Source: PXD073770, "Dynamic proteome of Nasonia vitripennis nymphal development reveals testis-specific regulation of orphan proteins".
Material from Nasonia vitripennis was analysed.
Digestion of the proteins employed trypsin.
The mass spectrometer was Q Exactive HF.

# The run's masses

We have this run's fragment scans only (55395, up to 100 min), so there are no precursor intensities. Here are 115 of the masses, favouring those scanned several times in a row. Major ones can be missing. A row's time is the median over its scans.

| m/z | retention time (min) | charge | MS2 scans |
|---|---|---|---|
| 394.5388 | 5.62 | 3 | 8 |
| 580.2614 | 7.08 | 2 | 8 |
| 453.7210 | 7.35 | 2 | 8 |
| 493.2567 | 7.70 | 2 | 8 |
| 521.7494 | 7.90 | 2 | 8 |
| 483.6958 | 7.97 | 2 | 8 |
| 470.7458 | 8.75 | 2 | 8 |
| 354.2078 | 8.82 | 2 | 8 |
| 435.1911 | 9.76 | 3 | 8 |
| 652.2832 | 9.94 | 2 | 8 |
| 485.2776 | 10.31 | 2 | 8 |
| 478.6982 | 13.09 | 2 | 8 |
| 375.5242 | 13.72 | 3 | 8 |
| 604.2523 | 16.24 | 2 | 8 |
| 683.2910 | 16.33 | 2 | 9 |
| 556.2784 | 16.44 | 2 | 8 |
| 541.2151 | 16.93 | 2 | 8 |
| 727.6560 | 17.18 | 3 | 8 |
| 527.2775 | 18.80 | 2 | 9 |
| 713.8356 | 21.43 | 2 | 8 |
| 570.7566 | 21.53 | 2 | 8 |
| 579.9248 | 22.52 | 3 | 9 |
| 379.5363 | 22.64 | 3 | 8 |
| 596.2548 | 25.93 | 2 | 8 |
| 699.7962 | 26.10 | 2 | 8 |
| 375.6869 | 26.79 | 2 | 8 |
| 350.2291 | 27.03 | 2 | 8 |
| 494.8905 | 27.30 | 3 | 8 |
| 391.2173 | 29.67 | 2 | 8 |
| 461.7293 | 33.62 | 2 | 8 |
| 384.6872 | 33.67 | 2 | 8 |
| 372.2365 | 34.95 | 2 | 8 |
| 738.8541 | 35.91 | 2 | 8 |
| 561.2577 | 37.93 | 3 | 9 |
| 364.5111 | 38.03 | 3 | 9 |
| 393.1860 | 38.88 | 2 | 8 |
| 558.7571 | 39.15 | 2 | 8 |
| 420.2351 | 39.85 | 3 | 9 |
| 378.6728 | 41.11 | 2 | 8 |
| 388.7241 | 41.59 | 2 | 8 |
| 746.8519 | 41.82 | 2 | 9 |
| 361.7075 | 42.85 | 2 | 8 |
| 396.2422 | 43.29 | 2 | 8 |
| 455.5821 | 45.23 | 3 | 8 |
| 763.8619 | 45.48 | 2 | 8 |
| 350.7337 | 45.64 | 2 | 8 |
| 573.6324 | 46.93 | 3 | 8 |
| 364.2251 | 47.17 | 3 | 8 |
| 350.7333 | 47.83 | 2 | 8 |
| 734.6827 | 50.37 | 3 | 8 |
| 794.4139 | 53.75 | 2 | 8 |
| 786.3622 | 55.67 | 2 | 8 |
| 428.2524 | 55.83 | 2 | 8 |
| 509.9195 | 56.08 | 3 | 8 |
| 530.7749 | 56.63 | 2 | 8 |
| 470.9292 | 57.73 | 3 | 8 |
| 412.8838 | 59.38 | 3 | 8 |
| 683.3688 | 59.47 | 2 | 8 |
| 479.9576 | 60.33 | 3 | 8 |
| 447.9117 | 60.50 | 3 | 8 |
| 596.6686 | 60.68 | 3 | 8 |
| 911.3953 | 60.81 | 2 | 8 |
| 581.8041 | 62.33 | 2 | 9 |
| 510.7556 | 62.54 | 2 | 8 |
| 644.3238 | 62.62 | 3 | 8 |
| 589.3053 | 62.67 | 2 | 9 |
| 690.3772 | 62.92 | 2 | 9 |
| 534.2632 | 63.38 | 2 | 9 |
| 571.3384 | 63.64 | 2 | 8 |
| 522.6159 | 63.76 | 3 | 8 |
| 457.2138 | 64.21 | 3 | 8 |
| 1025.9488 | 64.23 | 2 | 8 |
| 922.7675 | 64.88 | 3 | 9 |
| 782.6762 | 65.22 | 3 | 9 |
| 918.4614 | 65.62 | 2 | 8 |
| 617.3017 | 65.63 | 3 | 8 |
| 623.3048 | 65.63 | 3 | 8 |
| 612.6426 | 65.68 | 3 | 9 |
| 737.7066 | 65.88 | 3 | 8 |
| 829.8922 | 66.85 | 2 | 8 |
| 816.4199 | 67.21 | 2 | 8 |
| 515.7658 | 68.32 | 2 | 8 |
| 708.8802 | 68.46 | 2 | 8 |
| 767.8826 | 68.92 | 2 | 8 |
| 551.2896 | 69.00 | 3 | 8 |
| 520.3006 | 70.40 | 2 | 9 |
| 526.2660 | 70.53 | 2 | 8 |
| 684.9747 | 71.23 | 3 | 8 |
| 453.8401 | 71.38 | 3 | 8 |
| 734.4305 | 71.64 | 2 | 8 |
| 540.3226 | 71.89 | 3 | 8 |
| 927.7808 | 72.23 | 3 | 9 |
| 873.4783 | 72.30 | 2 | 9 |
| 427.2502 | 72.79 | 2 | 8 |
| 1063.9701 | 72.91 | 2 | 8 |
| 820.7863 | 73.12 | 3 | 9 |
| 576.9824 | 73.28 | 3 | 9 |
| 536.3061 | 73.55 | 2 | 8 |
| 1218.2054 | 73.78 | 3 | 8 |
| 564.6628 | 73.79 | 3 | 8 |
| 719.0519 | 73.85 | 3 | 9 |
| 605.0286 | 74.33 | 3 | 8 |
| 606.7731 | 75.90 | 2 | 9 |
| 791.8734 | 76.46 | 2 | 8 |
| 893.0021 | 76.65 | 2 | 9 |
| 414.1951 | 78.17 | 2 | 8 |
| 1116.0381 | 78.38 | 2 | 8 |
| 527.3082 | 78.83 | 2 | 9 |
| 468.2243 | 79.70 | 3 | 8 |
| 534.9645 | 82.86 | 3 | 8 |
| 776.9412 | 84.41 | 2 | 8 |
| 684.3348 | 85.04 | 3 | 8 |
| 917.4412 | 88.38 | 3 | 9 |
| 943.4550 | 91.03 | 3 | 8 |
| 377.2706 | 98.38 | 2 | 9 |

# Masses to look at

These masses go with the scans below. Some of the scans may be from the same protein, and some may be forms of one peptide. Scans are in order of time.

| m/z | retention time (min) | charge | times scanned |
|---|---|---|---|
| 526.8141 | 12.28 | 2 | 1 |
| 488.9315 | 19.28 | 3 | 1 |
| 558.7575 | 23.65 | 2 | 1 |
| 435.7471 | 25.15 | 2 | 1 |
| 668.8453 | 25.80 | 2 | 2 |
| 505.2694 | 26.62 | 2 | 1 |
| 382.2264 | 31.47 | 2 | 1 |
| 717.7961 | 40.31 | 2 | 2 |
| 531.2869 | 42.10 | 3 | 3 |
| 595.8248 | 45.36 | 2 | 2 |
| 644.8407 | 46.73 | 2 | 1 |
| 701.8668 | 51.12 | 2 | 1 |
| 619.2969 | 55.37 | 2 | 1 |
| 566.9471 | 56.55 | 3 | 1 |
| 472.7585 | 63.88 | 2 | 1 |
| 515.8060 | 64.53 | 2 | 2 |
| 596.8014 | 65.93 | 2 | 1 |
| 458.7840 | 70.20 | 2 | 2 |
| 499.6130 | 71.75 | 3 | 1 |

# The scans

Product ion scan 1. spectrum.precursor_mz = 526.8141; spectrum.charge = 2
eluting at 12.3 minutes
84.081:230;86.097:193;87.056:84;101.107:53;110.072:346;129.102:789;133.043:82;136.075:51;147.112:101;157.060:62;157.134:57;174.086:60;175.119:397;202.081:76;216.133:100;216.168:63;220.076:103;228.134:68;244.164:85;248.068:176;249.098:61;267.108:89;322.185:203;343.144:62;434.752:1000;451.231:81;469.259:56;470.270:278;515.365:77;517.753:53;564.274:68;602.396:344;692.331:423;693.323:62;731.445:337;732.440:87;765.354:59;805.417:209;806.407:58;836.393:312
Peak assignments: 434.752 y7++, 175.119 y1+, 110.072 imm. H, 602.396 y5+, 731.445 y6+, 470.270 y8++, 84.081 imm. K-NH3, 322.185 b3+, 86.097 imm. L/I, 267.108 internal-HE, 451.231 b4+, 515.365 y4+, 249.098 internal-HE-H2O, 157.134 a2+, 101.107 imm. K
Candidate sequences: {"LAHESVIKR": "near certain"}

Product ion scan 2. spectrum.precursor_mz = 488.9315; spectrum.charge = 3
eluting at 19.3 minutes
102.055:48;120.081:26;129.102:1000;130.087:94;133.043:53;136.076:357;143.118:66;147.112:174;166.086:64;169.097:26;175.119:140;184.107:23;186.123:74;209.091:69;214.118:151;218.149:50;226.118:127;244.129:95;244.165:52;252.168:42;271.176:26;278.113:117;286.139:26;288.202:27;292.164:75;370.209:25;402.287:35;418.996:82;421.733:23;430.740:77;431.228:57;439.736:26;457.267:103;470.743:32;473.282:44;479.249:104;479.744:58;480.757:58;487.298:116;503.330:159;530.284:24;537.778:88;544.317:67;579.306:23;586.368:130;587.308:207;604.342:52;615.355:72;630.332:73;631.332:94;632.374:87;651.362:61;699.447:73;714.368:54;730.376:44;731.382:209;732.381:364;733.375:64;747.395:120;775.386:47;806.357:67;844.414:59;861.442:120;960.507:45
Peak assignments: 129.102 y1-H2O+, 136.076 imm. Y, 587.308 y10++, 147.112 y1+, 503.330 y4+, 747.395 y6+, 861.442 y7+, 130.087 y1-NH3+, 537.778 y9++, 632.374 y5+, 292.164 b2+, 651.362 y11++, 844.414 y7-NH3+, 480.757 y8++, 431.228 y7++, 604.342 b5+, 102.055 imm. E, 960.507 y8+, 730.376 y6-NH3+, 252.168 y4++, 402.287 y3+
Candidate sequences: {"YKVNVNDETVRK": "near certain"}

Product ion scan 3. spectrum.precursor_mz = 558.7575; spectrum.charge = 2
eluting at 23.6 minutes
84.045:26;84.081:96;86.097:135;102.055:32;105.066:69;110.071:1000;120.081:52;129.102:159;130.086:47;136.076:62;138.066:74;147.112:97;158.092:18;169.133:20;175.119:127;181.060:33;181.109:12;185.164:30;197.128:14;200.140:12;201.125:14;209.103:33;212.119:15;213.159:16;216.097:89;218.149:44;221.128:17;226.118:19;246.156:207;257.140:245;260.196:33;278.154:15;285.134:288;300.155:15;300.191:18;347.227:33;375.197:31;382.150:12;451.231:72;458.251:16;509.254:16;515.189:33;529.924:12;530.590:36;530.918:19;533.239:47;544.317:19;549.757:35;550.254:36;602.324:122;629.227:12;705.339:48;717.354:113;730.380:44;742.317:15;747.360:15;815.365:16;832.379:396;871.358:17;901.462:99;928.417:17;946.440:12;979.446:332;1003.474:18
Peak assignments: 110.071 imm. H, 832.379 y7+, 979.446 y8+, 285.134 b2+, 257.140 a2+, 246.156 y2+, 86.097 imm. L/I, 175.119 y1+, 602.324 y5+, 717.354 y6+, 120.081 imm. F, 550.254 precursor-H2O++ isotope, 549.757 precursor-H2O++, 515.189 b4+, 102.055 imm. E, 375.197 y3+, 84.045 imm. E-H2O, 158.092 y1-NH3+, 871.358 b7+, 742.317 b6+, 382.150 b3-H2O+, 629.227 b5+
Candidate sequences: {"HFDDNIEAR": "near certain"}

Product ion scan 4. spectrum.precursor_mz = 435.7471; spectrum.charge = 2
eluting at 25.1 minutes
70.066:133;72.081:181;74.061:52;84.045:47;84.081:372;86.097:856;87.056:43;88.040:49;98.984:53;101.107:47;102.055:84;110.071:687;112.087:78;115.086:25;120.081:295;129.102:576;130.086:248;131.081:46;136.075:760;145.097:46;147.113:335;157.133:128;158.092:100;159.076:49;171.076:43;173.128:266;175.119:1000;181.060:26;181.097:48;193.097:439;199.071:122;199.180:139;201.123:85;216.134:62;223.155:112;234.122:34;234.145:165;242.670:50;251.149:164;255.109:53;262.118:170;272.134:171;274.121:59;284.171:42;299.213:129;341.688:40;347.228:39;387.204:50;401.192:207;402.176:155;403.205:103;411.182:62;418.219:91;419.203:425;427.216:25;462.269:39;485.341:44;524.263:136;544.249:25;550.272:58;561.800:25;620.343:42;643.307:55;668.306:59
Peak assignments: 86.097 imm. L/I, 110.071 imm. H, 129.102 y1-H2O+, 84.081 imm. K-NH3, 147.113 y1+, 130.086 y1-NH3+, 234.145 y2+, 251.149 b2+, 524.263 b4+, 223.155 a2+, 411.182 b3+, 216.134 y2-H2O+, 387.204 internal-LC(+57.02)L, 101.107 imm. K, 620.343 y5+, 347.228 y3+
Candidate sequences: {"HLC(+57.02)LISK": "near certain"}

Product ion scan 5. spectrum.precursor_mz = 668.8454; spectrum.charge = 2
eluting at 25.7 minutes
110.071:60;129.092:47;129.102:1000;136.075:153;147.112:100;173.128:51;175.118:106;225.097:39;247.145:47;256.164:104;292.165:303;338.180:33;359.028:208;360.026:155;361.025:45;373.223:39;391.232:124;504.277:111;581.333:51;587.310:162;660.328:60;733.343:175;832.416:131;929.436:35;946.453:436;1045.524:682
Relative to scan 2, this peptide measures about 128.10 Da lighter. Shared peaks include scan 2's b2+. Shifted by that mass, divided by the ion's charge: that scan's y5+ to 504.277 (y4+ here), y7+ to 733.343 (y6+ here), y8+ to 832.416 (y7+ here), y11++ to 587.310 (y10++ here).
Peak assignments: 1045.524 y9+, 946.453 y8+, 292.165 b2+, 733.343 y6+, 587.310 y10++, 136.075 imm. Y, 832.416 y7+, 391.232 b3+, 504.277 y4+, 175.118 y1+, 660.328 precursor-NH3++, 373.223 b3-H2O+, 929.436 y8-NH3+
Candidate sequences: {"YKVNVNDETVR": "near certain"}

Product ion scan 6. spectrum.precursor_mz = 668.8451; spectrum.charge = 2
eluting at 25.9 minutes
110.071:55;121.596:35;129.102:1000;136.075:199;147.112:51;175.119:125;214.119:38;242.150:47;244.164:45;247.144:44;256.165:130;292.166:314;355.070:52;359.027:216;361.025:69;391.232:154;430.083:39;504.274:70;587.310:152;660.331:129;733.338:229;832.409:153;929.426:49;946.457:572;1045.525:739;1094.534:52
Same precursor as scan 5 and at about the same time. Shared peaks include that scan's b3+, y1+, y4+, y6+, y7+, y8+, y9+ and y10++.
Peak assignments: 1045.525 y9+, 946.457 y8+, 292.166 b2+, 733.338 y6+, 136.075 imm. Y, 391.232 b3+, 832.409 y7+, 587.310 y10++, 660.331 precursor-NH3++, 175.119 y1+, 504.274 y4+, 929.426 y8-NH3+, 214.119 internal-VN
Candidate sequences: {"YKVNVNDETVR": "near certain"}

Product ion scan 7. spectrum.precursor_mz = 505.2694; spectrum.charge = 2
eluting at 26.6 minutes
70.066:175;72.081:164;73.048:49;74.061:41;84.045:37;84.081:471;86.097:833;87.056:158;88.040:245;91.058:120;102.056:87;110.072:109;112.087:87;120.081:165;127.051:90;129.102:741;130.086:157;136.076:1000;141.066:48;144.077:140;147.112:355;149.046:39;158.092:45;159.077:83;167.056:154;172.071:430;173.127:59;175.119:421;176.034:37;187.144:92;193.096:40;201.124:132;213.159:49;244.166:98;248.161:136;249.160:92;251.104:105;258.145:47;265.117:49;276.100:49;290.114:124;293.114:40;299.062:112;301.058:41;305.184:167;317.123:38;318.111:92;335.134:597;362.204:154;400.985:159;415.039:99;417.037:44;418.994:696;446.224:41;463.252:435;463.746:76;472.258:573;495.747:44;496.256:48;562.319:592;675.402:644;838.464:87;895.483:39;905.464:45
Peak assignments: 136.076 imm. Y, 86.097 imm. L/I, 129.102 y1-H2O+, 675.402 y6+, 335.134 b3+, 562.319 y5+, 84.081 imm. K-NH3, 463.252 y4+, 172.071 b2+, 147.112 y1+, 72.081 imm. V, 87.056 a1+, 130.086 y1-NH3+, 362.204 y3+, 144.077 a2+, 248.161 y2+, 201.124 internal-VT, 318.111 b3-NH3+, 838.464 y7+, 173.127 internal-VT-CO, 213.159 internal-LV, 74.061 imm. T, 446.224 y4-NH3+, 895.483 y8+, 317.123 b3-H2O+
Candidate sequences: {"NGYLVTNTK": "near certain"}

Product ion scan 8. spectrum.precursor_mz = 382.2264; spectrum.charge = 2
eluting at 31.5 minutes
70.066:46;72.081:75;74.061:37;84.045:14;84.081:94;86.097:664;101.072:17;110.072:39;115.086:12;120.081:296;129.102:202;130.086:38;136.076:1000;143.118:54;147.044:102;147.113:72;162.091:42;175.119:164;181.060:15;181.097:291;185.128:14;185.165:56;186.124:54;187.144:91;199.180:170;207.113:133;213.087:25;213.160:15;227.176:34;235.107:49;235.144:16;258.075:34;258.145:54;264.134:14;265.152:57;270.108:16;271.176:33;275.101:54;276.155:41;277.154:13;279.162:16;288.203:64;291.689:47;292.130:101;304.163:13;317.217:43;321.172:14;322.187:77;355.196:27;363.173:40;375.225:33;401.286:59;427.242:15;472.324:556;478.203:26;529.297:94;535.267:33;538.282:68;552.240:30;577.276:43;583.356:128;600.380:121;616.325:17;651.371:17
Peak assignments: -
Candidate sequences: none found

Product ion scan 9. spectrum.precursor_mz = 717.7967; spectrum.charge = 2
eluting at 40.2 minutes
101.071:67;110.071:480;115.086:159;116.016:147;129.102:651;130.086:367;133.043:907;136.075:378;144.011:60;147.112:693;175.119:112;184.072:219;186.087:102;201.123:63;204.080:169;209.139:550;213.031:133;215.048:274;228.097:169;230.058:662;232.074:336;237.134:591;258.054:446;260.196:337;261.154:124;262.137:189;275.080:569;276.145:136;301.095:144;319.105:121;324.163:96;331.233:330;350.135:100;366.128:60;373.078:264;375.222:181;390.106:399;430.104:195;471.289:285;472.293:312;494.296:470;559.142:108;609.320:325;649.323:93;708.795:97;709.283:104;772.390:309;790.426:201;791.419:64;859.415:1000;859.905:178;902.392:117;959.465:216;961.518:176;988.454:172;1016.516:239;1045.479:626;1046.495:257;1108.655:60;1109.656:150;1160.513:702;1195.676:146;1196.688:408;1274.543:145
Peak assignments: 859.415 y7+, 133.043 a1+, 1160.513 y10+, 147.112 y1+, 129.102 y1-H2O+, 1045.479 y9+, 275.080 b2+, 494.296 y4+, 258.054 b2-NH3+, 390.106 b3+, 136.075 imm. Y, 130.086 y1-NH3+, 260.196 y2+, 331.233 y3+, 609.320 y5+, 772.390 y6+, 373.078 b3-NH3+, 430.104 b4-NH3+, 988.454 y8+, 1274.543 y11+, 559.142 b5-NH3+, 709.283 precursor-NH3++, 350.135 internal-DYA, 366.128 internal-SYD
Candidate sequences: {"C(+57.02)NDGESYDYALK": "near certain"}

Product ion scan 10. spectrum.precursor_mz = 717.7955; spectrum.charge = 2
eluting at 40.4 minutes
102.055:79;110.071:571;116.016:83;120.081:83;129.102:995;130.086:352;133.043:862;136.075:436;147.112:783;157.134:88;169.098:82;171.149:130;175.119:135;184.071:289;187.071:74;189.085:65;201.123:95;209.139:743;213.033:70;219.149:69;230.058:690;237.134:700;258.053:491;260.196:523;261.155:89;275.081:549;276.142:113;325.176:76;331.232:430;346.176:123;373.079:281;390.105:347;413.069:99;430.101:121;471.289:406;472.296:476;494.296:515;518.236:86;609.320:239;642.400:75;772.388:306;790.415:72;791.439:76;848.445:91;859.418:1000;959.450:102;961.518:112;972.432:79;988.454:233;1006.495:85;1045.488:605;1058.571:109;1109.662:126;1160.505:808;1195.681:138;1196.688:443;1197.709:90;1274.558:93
The same precursor as scan 9 and at about the same time. Recurring here: scan 9's y4+, y5+, y6+, y7+, y8+, y9+, y10+ and y11+.
Peak assignments: 859.418 y7+, 129.102 y1-H2O+, 133.043 a1+, 1160.505 y10+, 147.112 y1+, 1045.488 y9+, 275.081 b2+, 260.196 y2+, 494.296 y4+, 258.053 b2-NH3+, 136.075 imm. Y, 331.232 y3+, 130.086 y1-NH3+, 390.105 b3+, 772.388 y6+, 373.079 b3-NH3+, 609.320 y5+, 988.454 y8+, 430.101 b4-NH3+, 1274.558 y11+, 102.055 imm. E, 187.071 internal-GE
Candidate sequences: {"C(+57.02)NDGESYDYALK": "near certain"}

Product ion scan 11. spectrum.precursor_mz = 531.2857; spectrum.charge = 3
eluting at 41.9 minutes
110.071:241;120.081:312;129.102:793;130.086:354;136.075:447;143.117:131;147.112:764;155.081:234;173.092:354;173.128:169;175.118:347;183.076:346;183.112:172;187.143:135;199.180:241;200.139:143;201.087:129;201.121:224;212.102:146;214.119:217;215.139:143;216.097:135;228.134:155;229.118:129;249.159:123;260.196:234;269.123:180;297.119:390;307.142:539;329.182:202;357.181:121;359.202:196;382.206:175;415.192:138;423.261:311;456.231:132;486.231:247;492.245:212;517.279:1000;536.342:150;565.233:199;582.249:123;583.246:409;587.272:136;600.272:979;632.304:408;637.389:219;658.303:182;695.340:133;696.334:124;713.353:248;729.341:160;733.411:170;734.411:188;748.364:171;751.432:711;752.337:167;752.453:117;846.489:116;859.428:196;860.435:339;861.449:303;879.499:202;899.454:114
Peak assignments: 600.272 b6+, 129.102 y1-H2O+, 147.112 y1+, 751.432 y6+, 136.075 imm. Y, 583.246 b6-NH3+, 130.086 y1-NH3+, 423.261 y3+, 713.353 b7+, 486.231 b5+, 260.196 y2+, 637.389 y5+, 492.245 internal-NTLY, 329.182 internal-NTL, 879.499 y7+, 734.411 y6-NH3+, 536.342 y4+, 415.192 b4+, 695.340 b7-H2O+, 696.334 b7-NH3+, 357.181 b7++
Candidate sequences: {"KNDGANLQNTLYIK": "near certain"}

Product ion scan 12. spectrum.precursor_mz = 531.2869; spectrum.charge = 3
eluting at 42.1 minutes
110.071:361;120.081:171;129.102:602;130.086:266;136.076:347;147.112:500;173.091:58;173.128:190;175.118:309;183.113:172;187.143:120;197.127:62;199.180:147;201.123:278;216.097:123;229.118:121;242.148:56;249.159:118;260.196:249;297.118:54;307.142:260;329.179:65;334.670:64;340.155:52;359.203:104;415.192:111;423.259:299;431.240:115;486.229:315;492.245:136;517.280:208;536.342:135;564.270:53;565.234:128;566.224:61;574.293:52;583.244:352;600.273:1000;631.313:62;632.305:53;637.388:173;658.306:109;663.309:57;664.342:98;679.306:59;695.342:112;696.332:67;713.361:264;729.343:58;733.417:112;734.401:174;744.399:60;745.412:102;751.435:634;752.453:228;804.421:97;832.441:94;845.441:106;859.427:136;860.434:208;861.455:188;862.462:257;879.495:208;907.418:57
The same precursor as scan 11 and at about the same time. The peaks in common include that scan's b7+, y1+, y2+, y3+, y4+, y5+, y6+ and y7+.
Peak assignments: 600.273 b6+, 751.435 y6+, 129.102 y1-H2O+, 147.112 y1+, 583.244 b6-NH3+, 136.076 imm. Y, 486.229 b5+, 423.259 y3+, 130.086 y1-NH3+, 713.361 b7+, 862.462 y7-NH3+, 260.196 y2+, 879.495 y7+, 734.401 y6-NH3+, 637.388 y5+, 492.245 internal-NTLY, 536.342 y4+, 216.097 internal-NT, 431.240 y7-H2O++, 733.417 y6-H2O+, 695.342 b7-H2O+, 415.192 b4+, 696.332 b7-NH3+, 329.179 internal-NTL, 242.148 internal-LQ
Candidate sequences: {"KNDGANLQNTLYIK": "near certain"}

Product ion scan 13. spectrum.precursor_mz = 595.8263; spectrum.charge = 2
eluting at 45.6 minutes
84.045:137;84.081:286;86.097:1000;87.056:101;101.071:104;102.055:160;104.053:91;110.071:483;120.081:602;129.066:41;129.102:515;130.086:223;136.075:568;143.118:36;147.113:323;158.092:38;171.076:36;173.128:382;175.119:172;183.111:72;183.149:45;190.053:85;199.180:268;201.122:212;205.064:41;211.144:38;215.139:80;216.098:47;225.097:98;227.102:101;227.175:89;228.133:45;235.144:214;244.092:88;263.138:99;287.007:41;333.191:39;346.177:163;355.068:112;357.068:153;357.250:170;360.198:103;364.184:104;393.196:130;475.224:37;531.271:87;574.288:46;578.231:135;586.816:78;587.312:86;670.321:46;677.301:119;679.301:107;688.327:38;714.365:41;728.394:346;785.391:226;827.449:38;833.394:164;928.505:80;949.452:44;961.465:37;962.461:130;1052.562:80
Peak assignments: 86.097 imm. L/I, 136.075 imm. Y, 129.102 y1-H2O+, 728.394 y6+, 147.113 y1+, 84.081 imm. K-NH3, 130.086 y1-NH3+, 235.144 a2+, 346.177 b3-H2O+, 102.055 imm. E, 84.045 imm. E-H2O, 364.184 b3+, 101.071 imm. Q, 87.056 imm. N, 263.138 b2+, 587.312 precursor-NH3++, 928.505 y8+, 586.816 precursor-H2O++, 827.449 y7+
Candidate sequences: {"VYTVPELQNK": "toss-up"}

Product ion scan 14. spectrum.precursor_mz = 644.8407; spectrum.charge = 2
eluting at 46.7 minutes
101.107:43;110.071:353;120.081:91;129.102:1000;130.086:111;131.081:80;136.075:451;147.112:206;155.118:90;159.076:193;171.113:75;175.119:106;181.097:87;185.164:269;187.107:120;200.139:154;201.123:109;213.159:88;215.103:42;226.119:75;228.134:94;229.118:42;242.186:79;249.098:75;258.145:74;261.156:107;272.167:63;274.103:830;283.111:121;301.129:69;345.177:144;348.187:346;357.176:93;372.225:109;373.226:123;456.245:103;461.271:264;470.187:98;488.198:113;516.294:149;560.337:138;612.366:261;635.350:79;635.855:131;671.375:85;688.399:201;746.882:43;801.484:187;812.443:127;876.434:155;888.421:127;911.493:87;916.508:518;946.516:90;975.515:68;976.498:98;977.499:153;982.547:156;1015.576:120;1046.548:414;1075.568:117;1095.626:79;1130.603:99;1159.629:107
Peak assignments: 129.102 y1-H2O+, 274.103 b3+, 916.508 y8+, 348.187 y3+, 461.271 y4+, 147.112 y1+, 688.399 y6+, 159.076 b2+, 801.484 y7+, 560.337 y5+, 1015.576 y9+, 488.198 b5+, 130.086 y1-NH3+, 261.156 y2+, 456.245 internal-VDIQ, 1130.603 y10+, 470.187 b5-H2O+, 357.176 internal-DIQ, 671.375 y6-NH3+, 131.081 a2+, 101.107 imm. K
Candidate sequences: {"TGDVDIQVISNK": "near certain"}
Probably mixed in: KLAVNM(+15.99)VPFPR (2+), giving 175.119 y1+, 242.186 b2+, 516.294 y4+, 876.434 y7+, 1046.548 y9+, 1159.629 y10+

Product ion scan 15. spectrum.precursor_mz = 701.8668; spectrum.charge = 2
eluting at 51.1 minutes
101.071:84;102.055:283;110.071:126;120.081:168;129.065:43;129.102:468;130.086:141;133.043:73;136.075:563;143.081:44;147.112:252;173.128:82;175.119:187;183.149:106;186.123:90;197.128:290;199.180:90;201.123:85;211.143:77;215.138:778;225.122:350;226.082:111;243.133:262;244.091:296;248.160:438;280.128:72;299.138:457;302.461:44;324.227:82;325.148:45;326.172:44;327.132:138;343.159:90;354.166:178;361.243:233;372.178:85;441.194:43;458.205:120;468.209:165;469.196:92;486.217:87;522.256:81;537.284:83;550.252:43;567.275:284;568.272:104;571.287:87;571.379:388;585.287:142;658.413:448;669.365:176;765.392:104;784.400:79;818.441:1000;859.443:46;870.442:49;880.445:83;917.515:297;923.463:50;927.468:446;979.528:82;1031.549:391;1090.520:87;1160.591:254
Peak assignments: 818.441 y7+, 215.138 a2+, 129.102 y1-H2O+, 658.413 y6+, 248.160 y2+, 1031.549 y9+, 571.379 y5+, 225.122 b2-H2O+, 917.515 y8+, 244.091 internal-EN, 567.275 b5-H2O+, 102.055 a1+, 243.133 b2+, 1160.591 y10+, 147.112 y1+, 361.243 y3+, 354.166 b3-H2O+, 468.209 b4-H2O+, 585.287 b5+, 130.086 y1-NH3+, 458.205 internal-C(+57.02)SPI, 226.082 internal-EN-H2O, 183.149 internal-PI-CO, 469.196 b4-NH3+, 343.159 internal-ENV, 486.217 b4+, 372.178 b3+, 324.227 internal-PII, 211.143 internal-PI, 133.043 imm. C(cam), 325.148 internal-ENV-H2O
Candidate sequences: {"ELENVC(+57.02)SPIITK": "near certain"}

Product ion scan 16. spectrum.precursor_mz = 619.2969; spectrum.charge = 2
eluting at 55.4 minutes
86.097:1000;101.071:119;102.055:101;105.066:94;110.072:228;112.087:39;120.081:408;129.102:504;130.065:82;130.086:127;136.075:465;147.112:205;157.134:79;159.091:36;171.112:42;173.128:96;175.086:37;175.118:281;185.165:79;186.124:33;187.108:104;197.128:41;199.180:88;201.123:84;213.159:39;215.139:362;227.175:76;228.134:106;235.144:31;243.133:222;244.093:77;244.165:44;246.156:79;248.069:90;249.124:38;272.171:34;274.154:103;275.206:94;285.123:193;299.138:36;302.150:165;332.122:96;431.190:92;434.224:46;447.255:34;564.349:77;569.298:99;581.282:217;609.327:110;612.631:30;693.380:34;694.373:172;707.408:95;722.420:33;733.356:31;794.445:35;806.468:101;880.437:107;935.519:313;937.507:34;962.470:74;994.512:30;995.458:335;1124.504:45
Peak assignments: 86.097 imm. L/I, 120.081 imm. F, 215.139 a2+, 995.458 y8+, 175.118 y1+, 243.133 b2+, 581.282 y4+, 694.373 y5+, 880.437 y7+, 102.055 imm. E, 434.224 y3+, 1124.504 y9+, 112.087 imm. R-NH3
Candidate sequences: {"LEDGEIFVC(+57.02)R": "near certain"}

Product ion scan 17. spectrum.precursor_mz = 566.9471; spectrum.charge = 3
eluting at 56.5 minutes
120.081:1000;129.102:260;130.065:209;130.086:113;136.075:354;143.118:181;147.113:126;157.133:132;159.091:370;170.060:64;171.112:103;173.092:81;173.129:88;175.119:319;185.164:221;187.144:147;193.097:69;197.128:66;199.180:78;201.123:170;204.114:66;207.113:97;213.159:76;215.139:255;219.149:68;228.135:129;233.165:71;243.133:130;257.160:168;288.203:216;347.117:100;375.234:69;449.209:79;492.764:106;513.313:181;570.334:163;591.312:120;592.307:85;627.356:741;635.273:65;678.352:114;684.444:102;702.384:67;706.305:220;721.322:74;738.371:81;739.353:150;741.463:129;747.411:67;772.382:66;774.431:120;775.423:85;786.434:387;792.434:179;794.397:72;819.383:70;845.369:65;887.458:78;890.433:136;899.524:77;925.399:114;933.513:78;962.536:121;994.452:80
Peak assignments: 120.081 imm. F, 627.356 y6+, 159.091 imm. W, 175.119 y1+, 215.139 a2+, 288.203 y2+, 513.313 y4+, 257.160 y4++, 570.334 y5+, 243.133 b2+, 774.431 y7+, 925.399 b7+, 721.322 b6-H2O+
Candidate sequences: {"LEEHTEWFGGPQLR": "near certain"}

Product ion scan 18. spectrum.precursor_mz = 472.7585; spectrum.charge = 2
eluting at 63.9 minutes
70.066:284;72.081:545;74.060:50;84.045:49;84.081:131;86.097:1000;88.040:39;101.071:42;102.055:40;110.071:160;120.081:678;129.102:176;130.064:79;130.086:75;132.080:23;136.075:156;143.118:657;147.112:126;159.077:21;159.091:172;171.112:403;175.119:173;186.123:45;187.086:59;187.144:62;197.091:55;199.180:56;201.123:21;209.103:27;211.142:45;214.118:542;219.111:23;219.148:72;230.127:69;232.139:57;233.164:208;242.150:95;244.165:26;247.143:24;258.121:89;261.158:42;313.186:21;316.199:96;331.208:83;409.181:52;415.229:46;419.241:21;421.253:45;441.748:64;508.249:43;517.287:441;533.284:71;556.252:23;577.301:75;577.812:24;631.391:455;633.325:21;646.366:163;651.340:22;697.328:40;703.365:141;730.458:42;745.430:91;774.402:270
Peak assignments: 143.118 a2+, 72.081 imm. V, 517.287 y4+, 171.112 b2+, 774.402 y6+, 175.119 y1+, 159.091 imm. W, 703.365 y5+, 242.150 b3+, 331.208 y3+, 232.139 y2+
Candidate sequences: {"AVAWWVGR": "near certain"}
Probably mixed in: LFAEAHVINPFR (3+), giving 261.158 b2+, 419.241 y3+, 533.284 y4+, 646.366 y5+, 745.430 y6+

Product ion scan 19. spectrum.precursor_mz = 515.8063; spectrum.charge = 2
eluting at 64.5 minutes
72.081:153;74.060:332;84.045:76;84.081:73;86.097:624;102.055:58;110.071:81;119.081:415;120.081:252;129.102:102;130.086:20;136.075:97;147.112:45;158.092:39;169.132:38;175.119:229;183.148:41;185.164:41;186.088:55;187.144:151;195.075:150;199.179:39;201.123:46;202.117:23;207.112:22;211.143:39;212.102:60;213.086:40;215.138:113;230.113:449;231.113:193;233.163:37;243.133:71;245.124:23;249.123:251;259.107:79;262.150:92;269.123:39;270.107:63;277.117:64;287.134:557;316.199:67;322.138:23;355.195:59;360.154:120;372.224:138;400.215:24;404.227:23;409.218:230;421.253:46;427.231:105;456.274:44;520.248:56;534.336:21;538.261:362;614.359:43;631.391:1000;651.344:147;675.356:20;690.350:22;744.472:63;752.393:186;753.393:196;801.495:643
Peak assignments: 631.391 y5+, 801.495 y7+, 86.097 imm. L/I, 287.134 b3+, 230.113 b2+, 74.060 a1+, 120.081 imm. F, 175.119 y1+, 72.081 imm. V, 372.224 a4+, 84.045 imm. Q-NH3, 316.199 y5++, 270.107 b3-NH3+, 744.472 y6+, 212.102 b2-H2O+, 186.088 internal-QG, 421.253 y3+, 614.359 y5-NH3+, 183.148 internal-LP-CO, 213.086 b2-NH3+, 211.143 internal-LP, 158.092 y1-NH3+, 269.123 b3-H2O+, 400.215 b4+, 202.117 a2+, 404.227 y3-NH3+, 534.336 y4+
Candidate sequences: {"TQGLPIFVR": "near certain"}
Probably mixed in: EFTLEFSR (2+), giving 262.150 y2+, 277.117 b2+, 409.218 y3+, 538.261 y4+, 651.344 y5+, 752.393 y6+

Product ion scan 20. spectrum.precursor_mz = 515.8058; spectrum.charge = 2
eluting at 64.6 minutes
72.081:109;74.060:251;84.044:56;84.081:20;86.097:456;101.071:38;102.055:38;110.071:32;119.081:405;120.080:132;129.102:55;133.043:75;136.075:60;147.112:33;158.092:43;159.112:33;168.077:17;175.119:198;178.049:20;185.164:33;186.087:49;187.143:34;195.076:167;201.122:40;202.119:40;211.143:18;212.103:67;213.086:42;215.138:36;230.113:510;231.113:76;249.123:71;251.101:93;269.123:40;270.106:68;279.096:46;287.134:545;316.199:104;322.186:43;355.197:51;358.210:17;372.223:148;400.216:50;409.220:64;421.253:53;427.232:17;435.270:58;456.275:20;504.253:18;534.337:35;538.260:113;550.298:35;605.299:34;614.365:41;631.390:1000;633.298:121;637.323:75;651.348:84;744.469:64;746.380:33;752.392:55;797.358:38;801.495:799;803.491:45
The same precursor as scan 19 and at about the same time. Shared peaks include that scan's b4+, y1+, y3+, y4+, y5+, y5++, y6+ and y7+.
Peak assignments: 631.390 y5+, 801.495 y7+, 287.134 b3+, 230.113 b2+, 86.097 imm. L/I, 74.060 a1+, 175.119 y1+, 372.223 a4+, 120.080 imm. F, 72.081 imm. V, 316.199 y5++, 231.113 b2+ isotope, 270.106 b3-NH3+, 212.103 b2-H2O+, 744.469 y6+, 84.044 imm. Q-NH3, 421.253 y3+, 400.216 b4+, 186.087 internal-QG, 158.092 y1-NH3+, 213.086 b2-NH3+, 614.365 y5-NH3+, 202.119 a2+, 269.123 b3-H2O+, 101.071 imm. Q, 534.337 y4+, 211.143 internal-LP, 358.210 internal-PIF
Candidate sequences: {"TQGLPIFVR": "near certain"}
Probably mixed in: ARFEELC(+57.02)SDLFR (3+), giving 322.186 y2+, 435.270 y3+, 504.253 b4+, 550.298 y4+, 633.298 b5+, 746.380 b6+, 797.358 y6+

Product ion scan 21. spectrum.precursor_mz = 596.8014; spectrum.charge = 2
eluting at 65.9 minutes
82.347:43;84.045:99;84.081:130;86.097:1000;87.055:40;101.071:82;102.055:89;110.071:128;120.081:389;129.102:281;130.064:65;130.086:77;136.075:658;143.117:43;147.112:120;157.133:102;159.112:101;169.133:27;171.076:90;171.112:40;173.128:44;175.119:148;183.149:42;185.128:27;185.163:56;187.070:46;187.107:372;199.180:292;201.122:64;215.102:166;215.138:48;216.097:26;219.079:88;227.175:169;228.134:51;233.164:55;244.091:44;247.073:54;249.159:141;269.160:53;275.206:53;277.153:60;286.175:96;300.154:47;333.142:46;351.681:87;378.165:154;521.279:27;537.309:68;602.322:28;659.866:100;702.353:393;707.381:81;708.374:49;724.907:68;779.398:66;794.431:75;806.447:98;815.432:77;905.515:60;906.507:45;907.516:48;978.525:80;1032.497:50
Peak assignments: 86.097 imm. L/I, 136.075 imm. Y, 702.353 y6+, 187.107 a2+, 129.102 y1-H2O+, 215.102 b2+, 378.165 b3+, 249.159 internal-YL-CO, 84.081 imm. K-NH3, 147.112 y1+, 351.681 y6++, 130.086 y1-NH3+, 815.432 y7+, 277.153 internal-YL, 87.055 imm. N
Candidate sequences: {"DVYLPTGNWK": "very likely"}

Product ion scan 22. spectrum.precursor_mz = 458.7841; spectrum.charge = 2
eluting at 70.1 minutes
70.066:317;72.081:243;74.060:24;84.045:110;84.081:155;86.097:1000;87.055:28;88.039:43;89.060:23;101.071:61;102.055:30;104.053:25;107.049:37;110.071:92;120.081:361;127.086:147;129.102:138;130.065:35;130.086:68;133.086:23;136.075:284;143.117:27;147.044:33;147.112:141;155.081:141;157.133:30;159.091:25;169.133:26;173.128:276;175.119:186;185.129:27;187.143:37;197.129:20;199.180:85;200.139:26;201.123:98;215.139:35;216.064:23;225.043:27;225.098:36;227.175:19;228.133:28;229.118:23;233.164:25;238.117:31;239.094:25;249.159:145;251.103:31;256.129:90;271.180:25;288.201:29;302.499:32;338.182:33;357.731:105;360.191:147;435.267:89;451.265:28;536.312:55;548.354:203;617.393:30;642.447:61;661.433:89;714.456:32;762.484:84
Peak assignments: 86.097 imm. L/I, 120.081 imm. F, 70.066 imm. P, 548.354 y4+, 175.119 y1+, 127.086 a2+, 155.081 b2+, 256.129 b3+, 661.433 y5+, 435.267 y3+, 199.180 internal-LL-CO, 762.484 y6+, 187.143 internal-TL-CO, 215.139 internal-TL, 238.117 b3-H2O+, 288.201 y2+, 228.133 a3+, 271.180 y2-NH3+, 74.060 imm. T, 197.129 internal-TL-H2O, 227.175 internal-LL
Candidate sequences: {"GPTLLFIR": "near certain"}

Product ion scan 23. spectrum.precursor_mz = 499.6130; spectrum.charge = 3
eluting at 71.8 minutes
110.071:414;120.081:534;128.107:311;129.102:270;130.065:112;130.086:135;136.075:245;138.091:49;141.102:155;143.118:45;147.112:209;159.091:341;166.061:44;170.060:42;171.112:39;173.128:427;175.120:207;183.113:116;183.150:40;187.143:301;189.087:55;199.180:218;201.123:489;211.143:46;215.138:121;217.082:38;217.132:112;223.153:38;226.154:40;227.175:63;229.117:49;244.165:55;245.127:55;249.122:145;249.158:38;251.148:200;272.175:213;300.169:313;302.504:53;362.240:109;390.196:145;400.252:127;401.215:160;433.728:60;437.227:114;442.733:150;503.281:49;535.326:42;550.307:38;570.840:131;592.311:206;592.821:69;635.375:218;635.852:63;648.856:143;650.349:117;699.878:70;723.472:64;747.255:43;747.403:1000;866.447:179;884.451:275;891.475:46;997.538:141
Peak assignments: 747.403 y6+, 120.081 imm. F, 201.123 b2+, 173.128 a2+, 110.071 imm. H, 159.091 imm. W, 300.169 internal-LW, 187.143 internal-TL-CO, 884.451 y7+, 129.102 y1-H2O+, 272.175 internal-LW-CO, 147.112 y1+, 592.311 y9++, 251.148 internal-IH, 866.447 y7-H2O+, 401.215 internal-TLW, 442.733 y7++, 390.196 y3+, 648.856 y10++, 997.538 y8+, 130.086 y1-NH3+, 215.138 internal-TL, 650.349 y5+, 183.113 b2-H2O+, 437.227 internal-WIH, 217.132 internal-PF-CO, 433.728 y7-H2O++, 245.127 internal-PF, 503.281 y4+, 223.153 internal-IH-CO
Candidate sequences: {"VTLWIHPFINEK": "near certain"}

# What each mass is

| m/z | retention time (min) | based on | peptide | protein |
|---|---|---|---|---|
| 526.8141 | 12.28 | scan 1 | LAHESVIKR | Uncharacterized protein (A0A7M7G8W7) |
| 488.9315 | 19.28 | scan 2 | YKVNVNDETVRK | Uncharacterized protein (A0A7M7G8W7) |
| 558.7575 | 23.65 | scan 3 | HFDDNIEAR | Uncharacterized protein (A0A7M7G8W7) |
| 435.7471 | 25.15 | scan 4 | HLC(+57.02)LISK | Uncharacterized protein (A0A7M7G8W7) |
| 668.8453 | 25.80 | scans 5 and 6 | YKVNVNDETVR | Uncharacterized protein (A0A7M7G8W7) |
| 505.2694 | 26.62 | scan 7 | NGYLVTNTK | Uncharacterized protein (A0A7M7G8W7) |
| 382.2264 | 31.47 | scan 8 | unassigned | - |
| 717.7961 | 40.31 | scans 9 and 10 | C(+57.02)NDGESYDYALK | Uncharacterized protein (A0A7M7G8W7) |
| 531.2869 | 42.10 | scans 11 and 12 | KNDGANLQNTLYIK | Uncharacterized protein (A0A7M7G8W7) |
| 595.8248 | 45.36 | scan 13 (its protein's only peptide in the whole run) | VYTVPELQNK (only a guess) | Trafficking protein particle complex subunit 5 (A0A7M7GAD2), if the peptide is right (rests on one peptide) |
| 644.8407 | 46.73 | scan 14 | TGDVDIQVISNK | Uncharacterized protein (A0A7M7G8W7) |
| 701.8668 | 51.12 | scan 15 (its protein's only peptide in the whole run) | ELENVC(+57.02)SPIITK | Heat shock 70 kDa protein cognate 4 (A0A7M7GD64) (rests on one peptide) |
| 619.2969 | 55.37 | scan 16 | LEDGEIFVC(+57.02)R | Farnesoic acid O-methyl transferase domain-containing protein (A0A7M7G815) |
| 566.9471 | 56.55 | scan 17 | LEEHTEWFGGPQLR | Uncharacterized protein (A0A7M7G8W7) |
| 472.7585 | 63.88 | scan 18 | AVAWWVGR | Uncharacterized protein (A0A7M7G8W7) |
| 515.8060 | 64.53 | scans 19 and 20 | TQGLPIFVR | Uncharacterized protein (A0A7M7G8W7) |
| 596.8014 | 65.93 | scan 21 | DVYLPTGNWK | Uncharacterized protein (A0A7M7G8W7) |
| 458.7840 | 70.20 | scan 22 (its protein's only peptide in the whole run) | GPTLLFIR | TLDc domain-containing protein (A0A7M7LJN8) (rests on one peptide) |
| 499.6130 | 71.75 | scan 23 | VTLWIHPFINEK | Uncharacterized protein (A0A7M7G8W7) |

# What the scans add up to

- Scans 1, 2, 3, 4, 5, 6, 7, 9, 10, 11, 12, 14, 17, 18, 19, 20, 21 and 23: 14 peptides of Uncharacterized protein (100123820, A0A7M7G8W7). These scans cover residues 35-46, 53-66, 125-138, 196-202, 227-235, 260-271, 323-355, 378-385, 435-443, 448-456 and 613-622 of its 652 residues.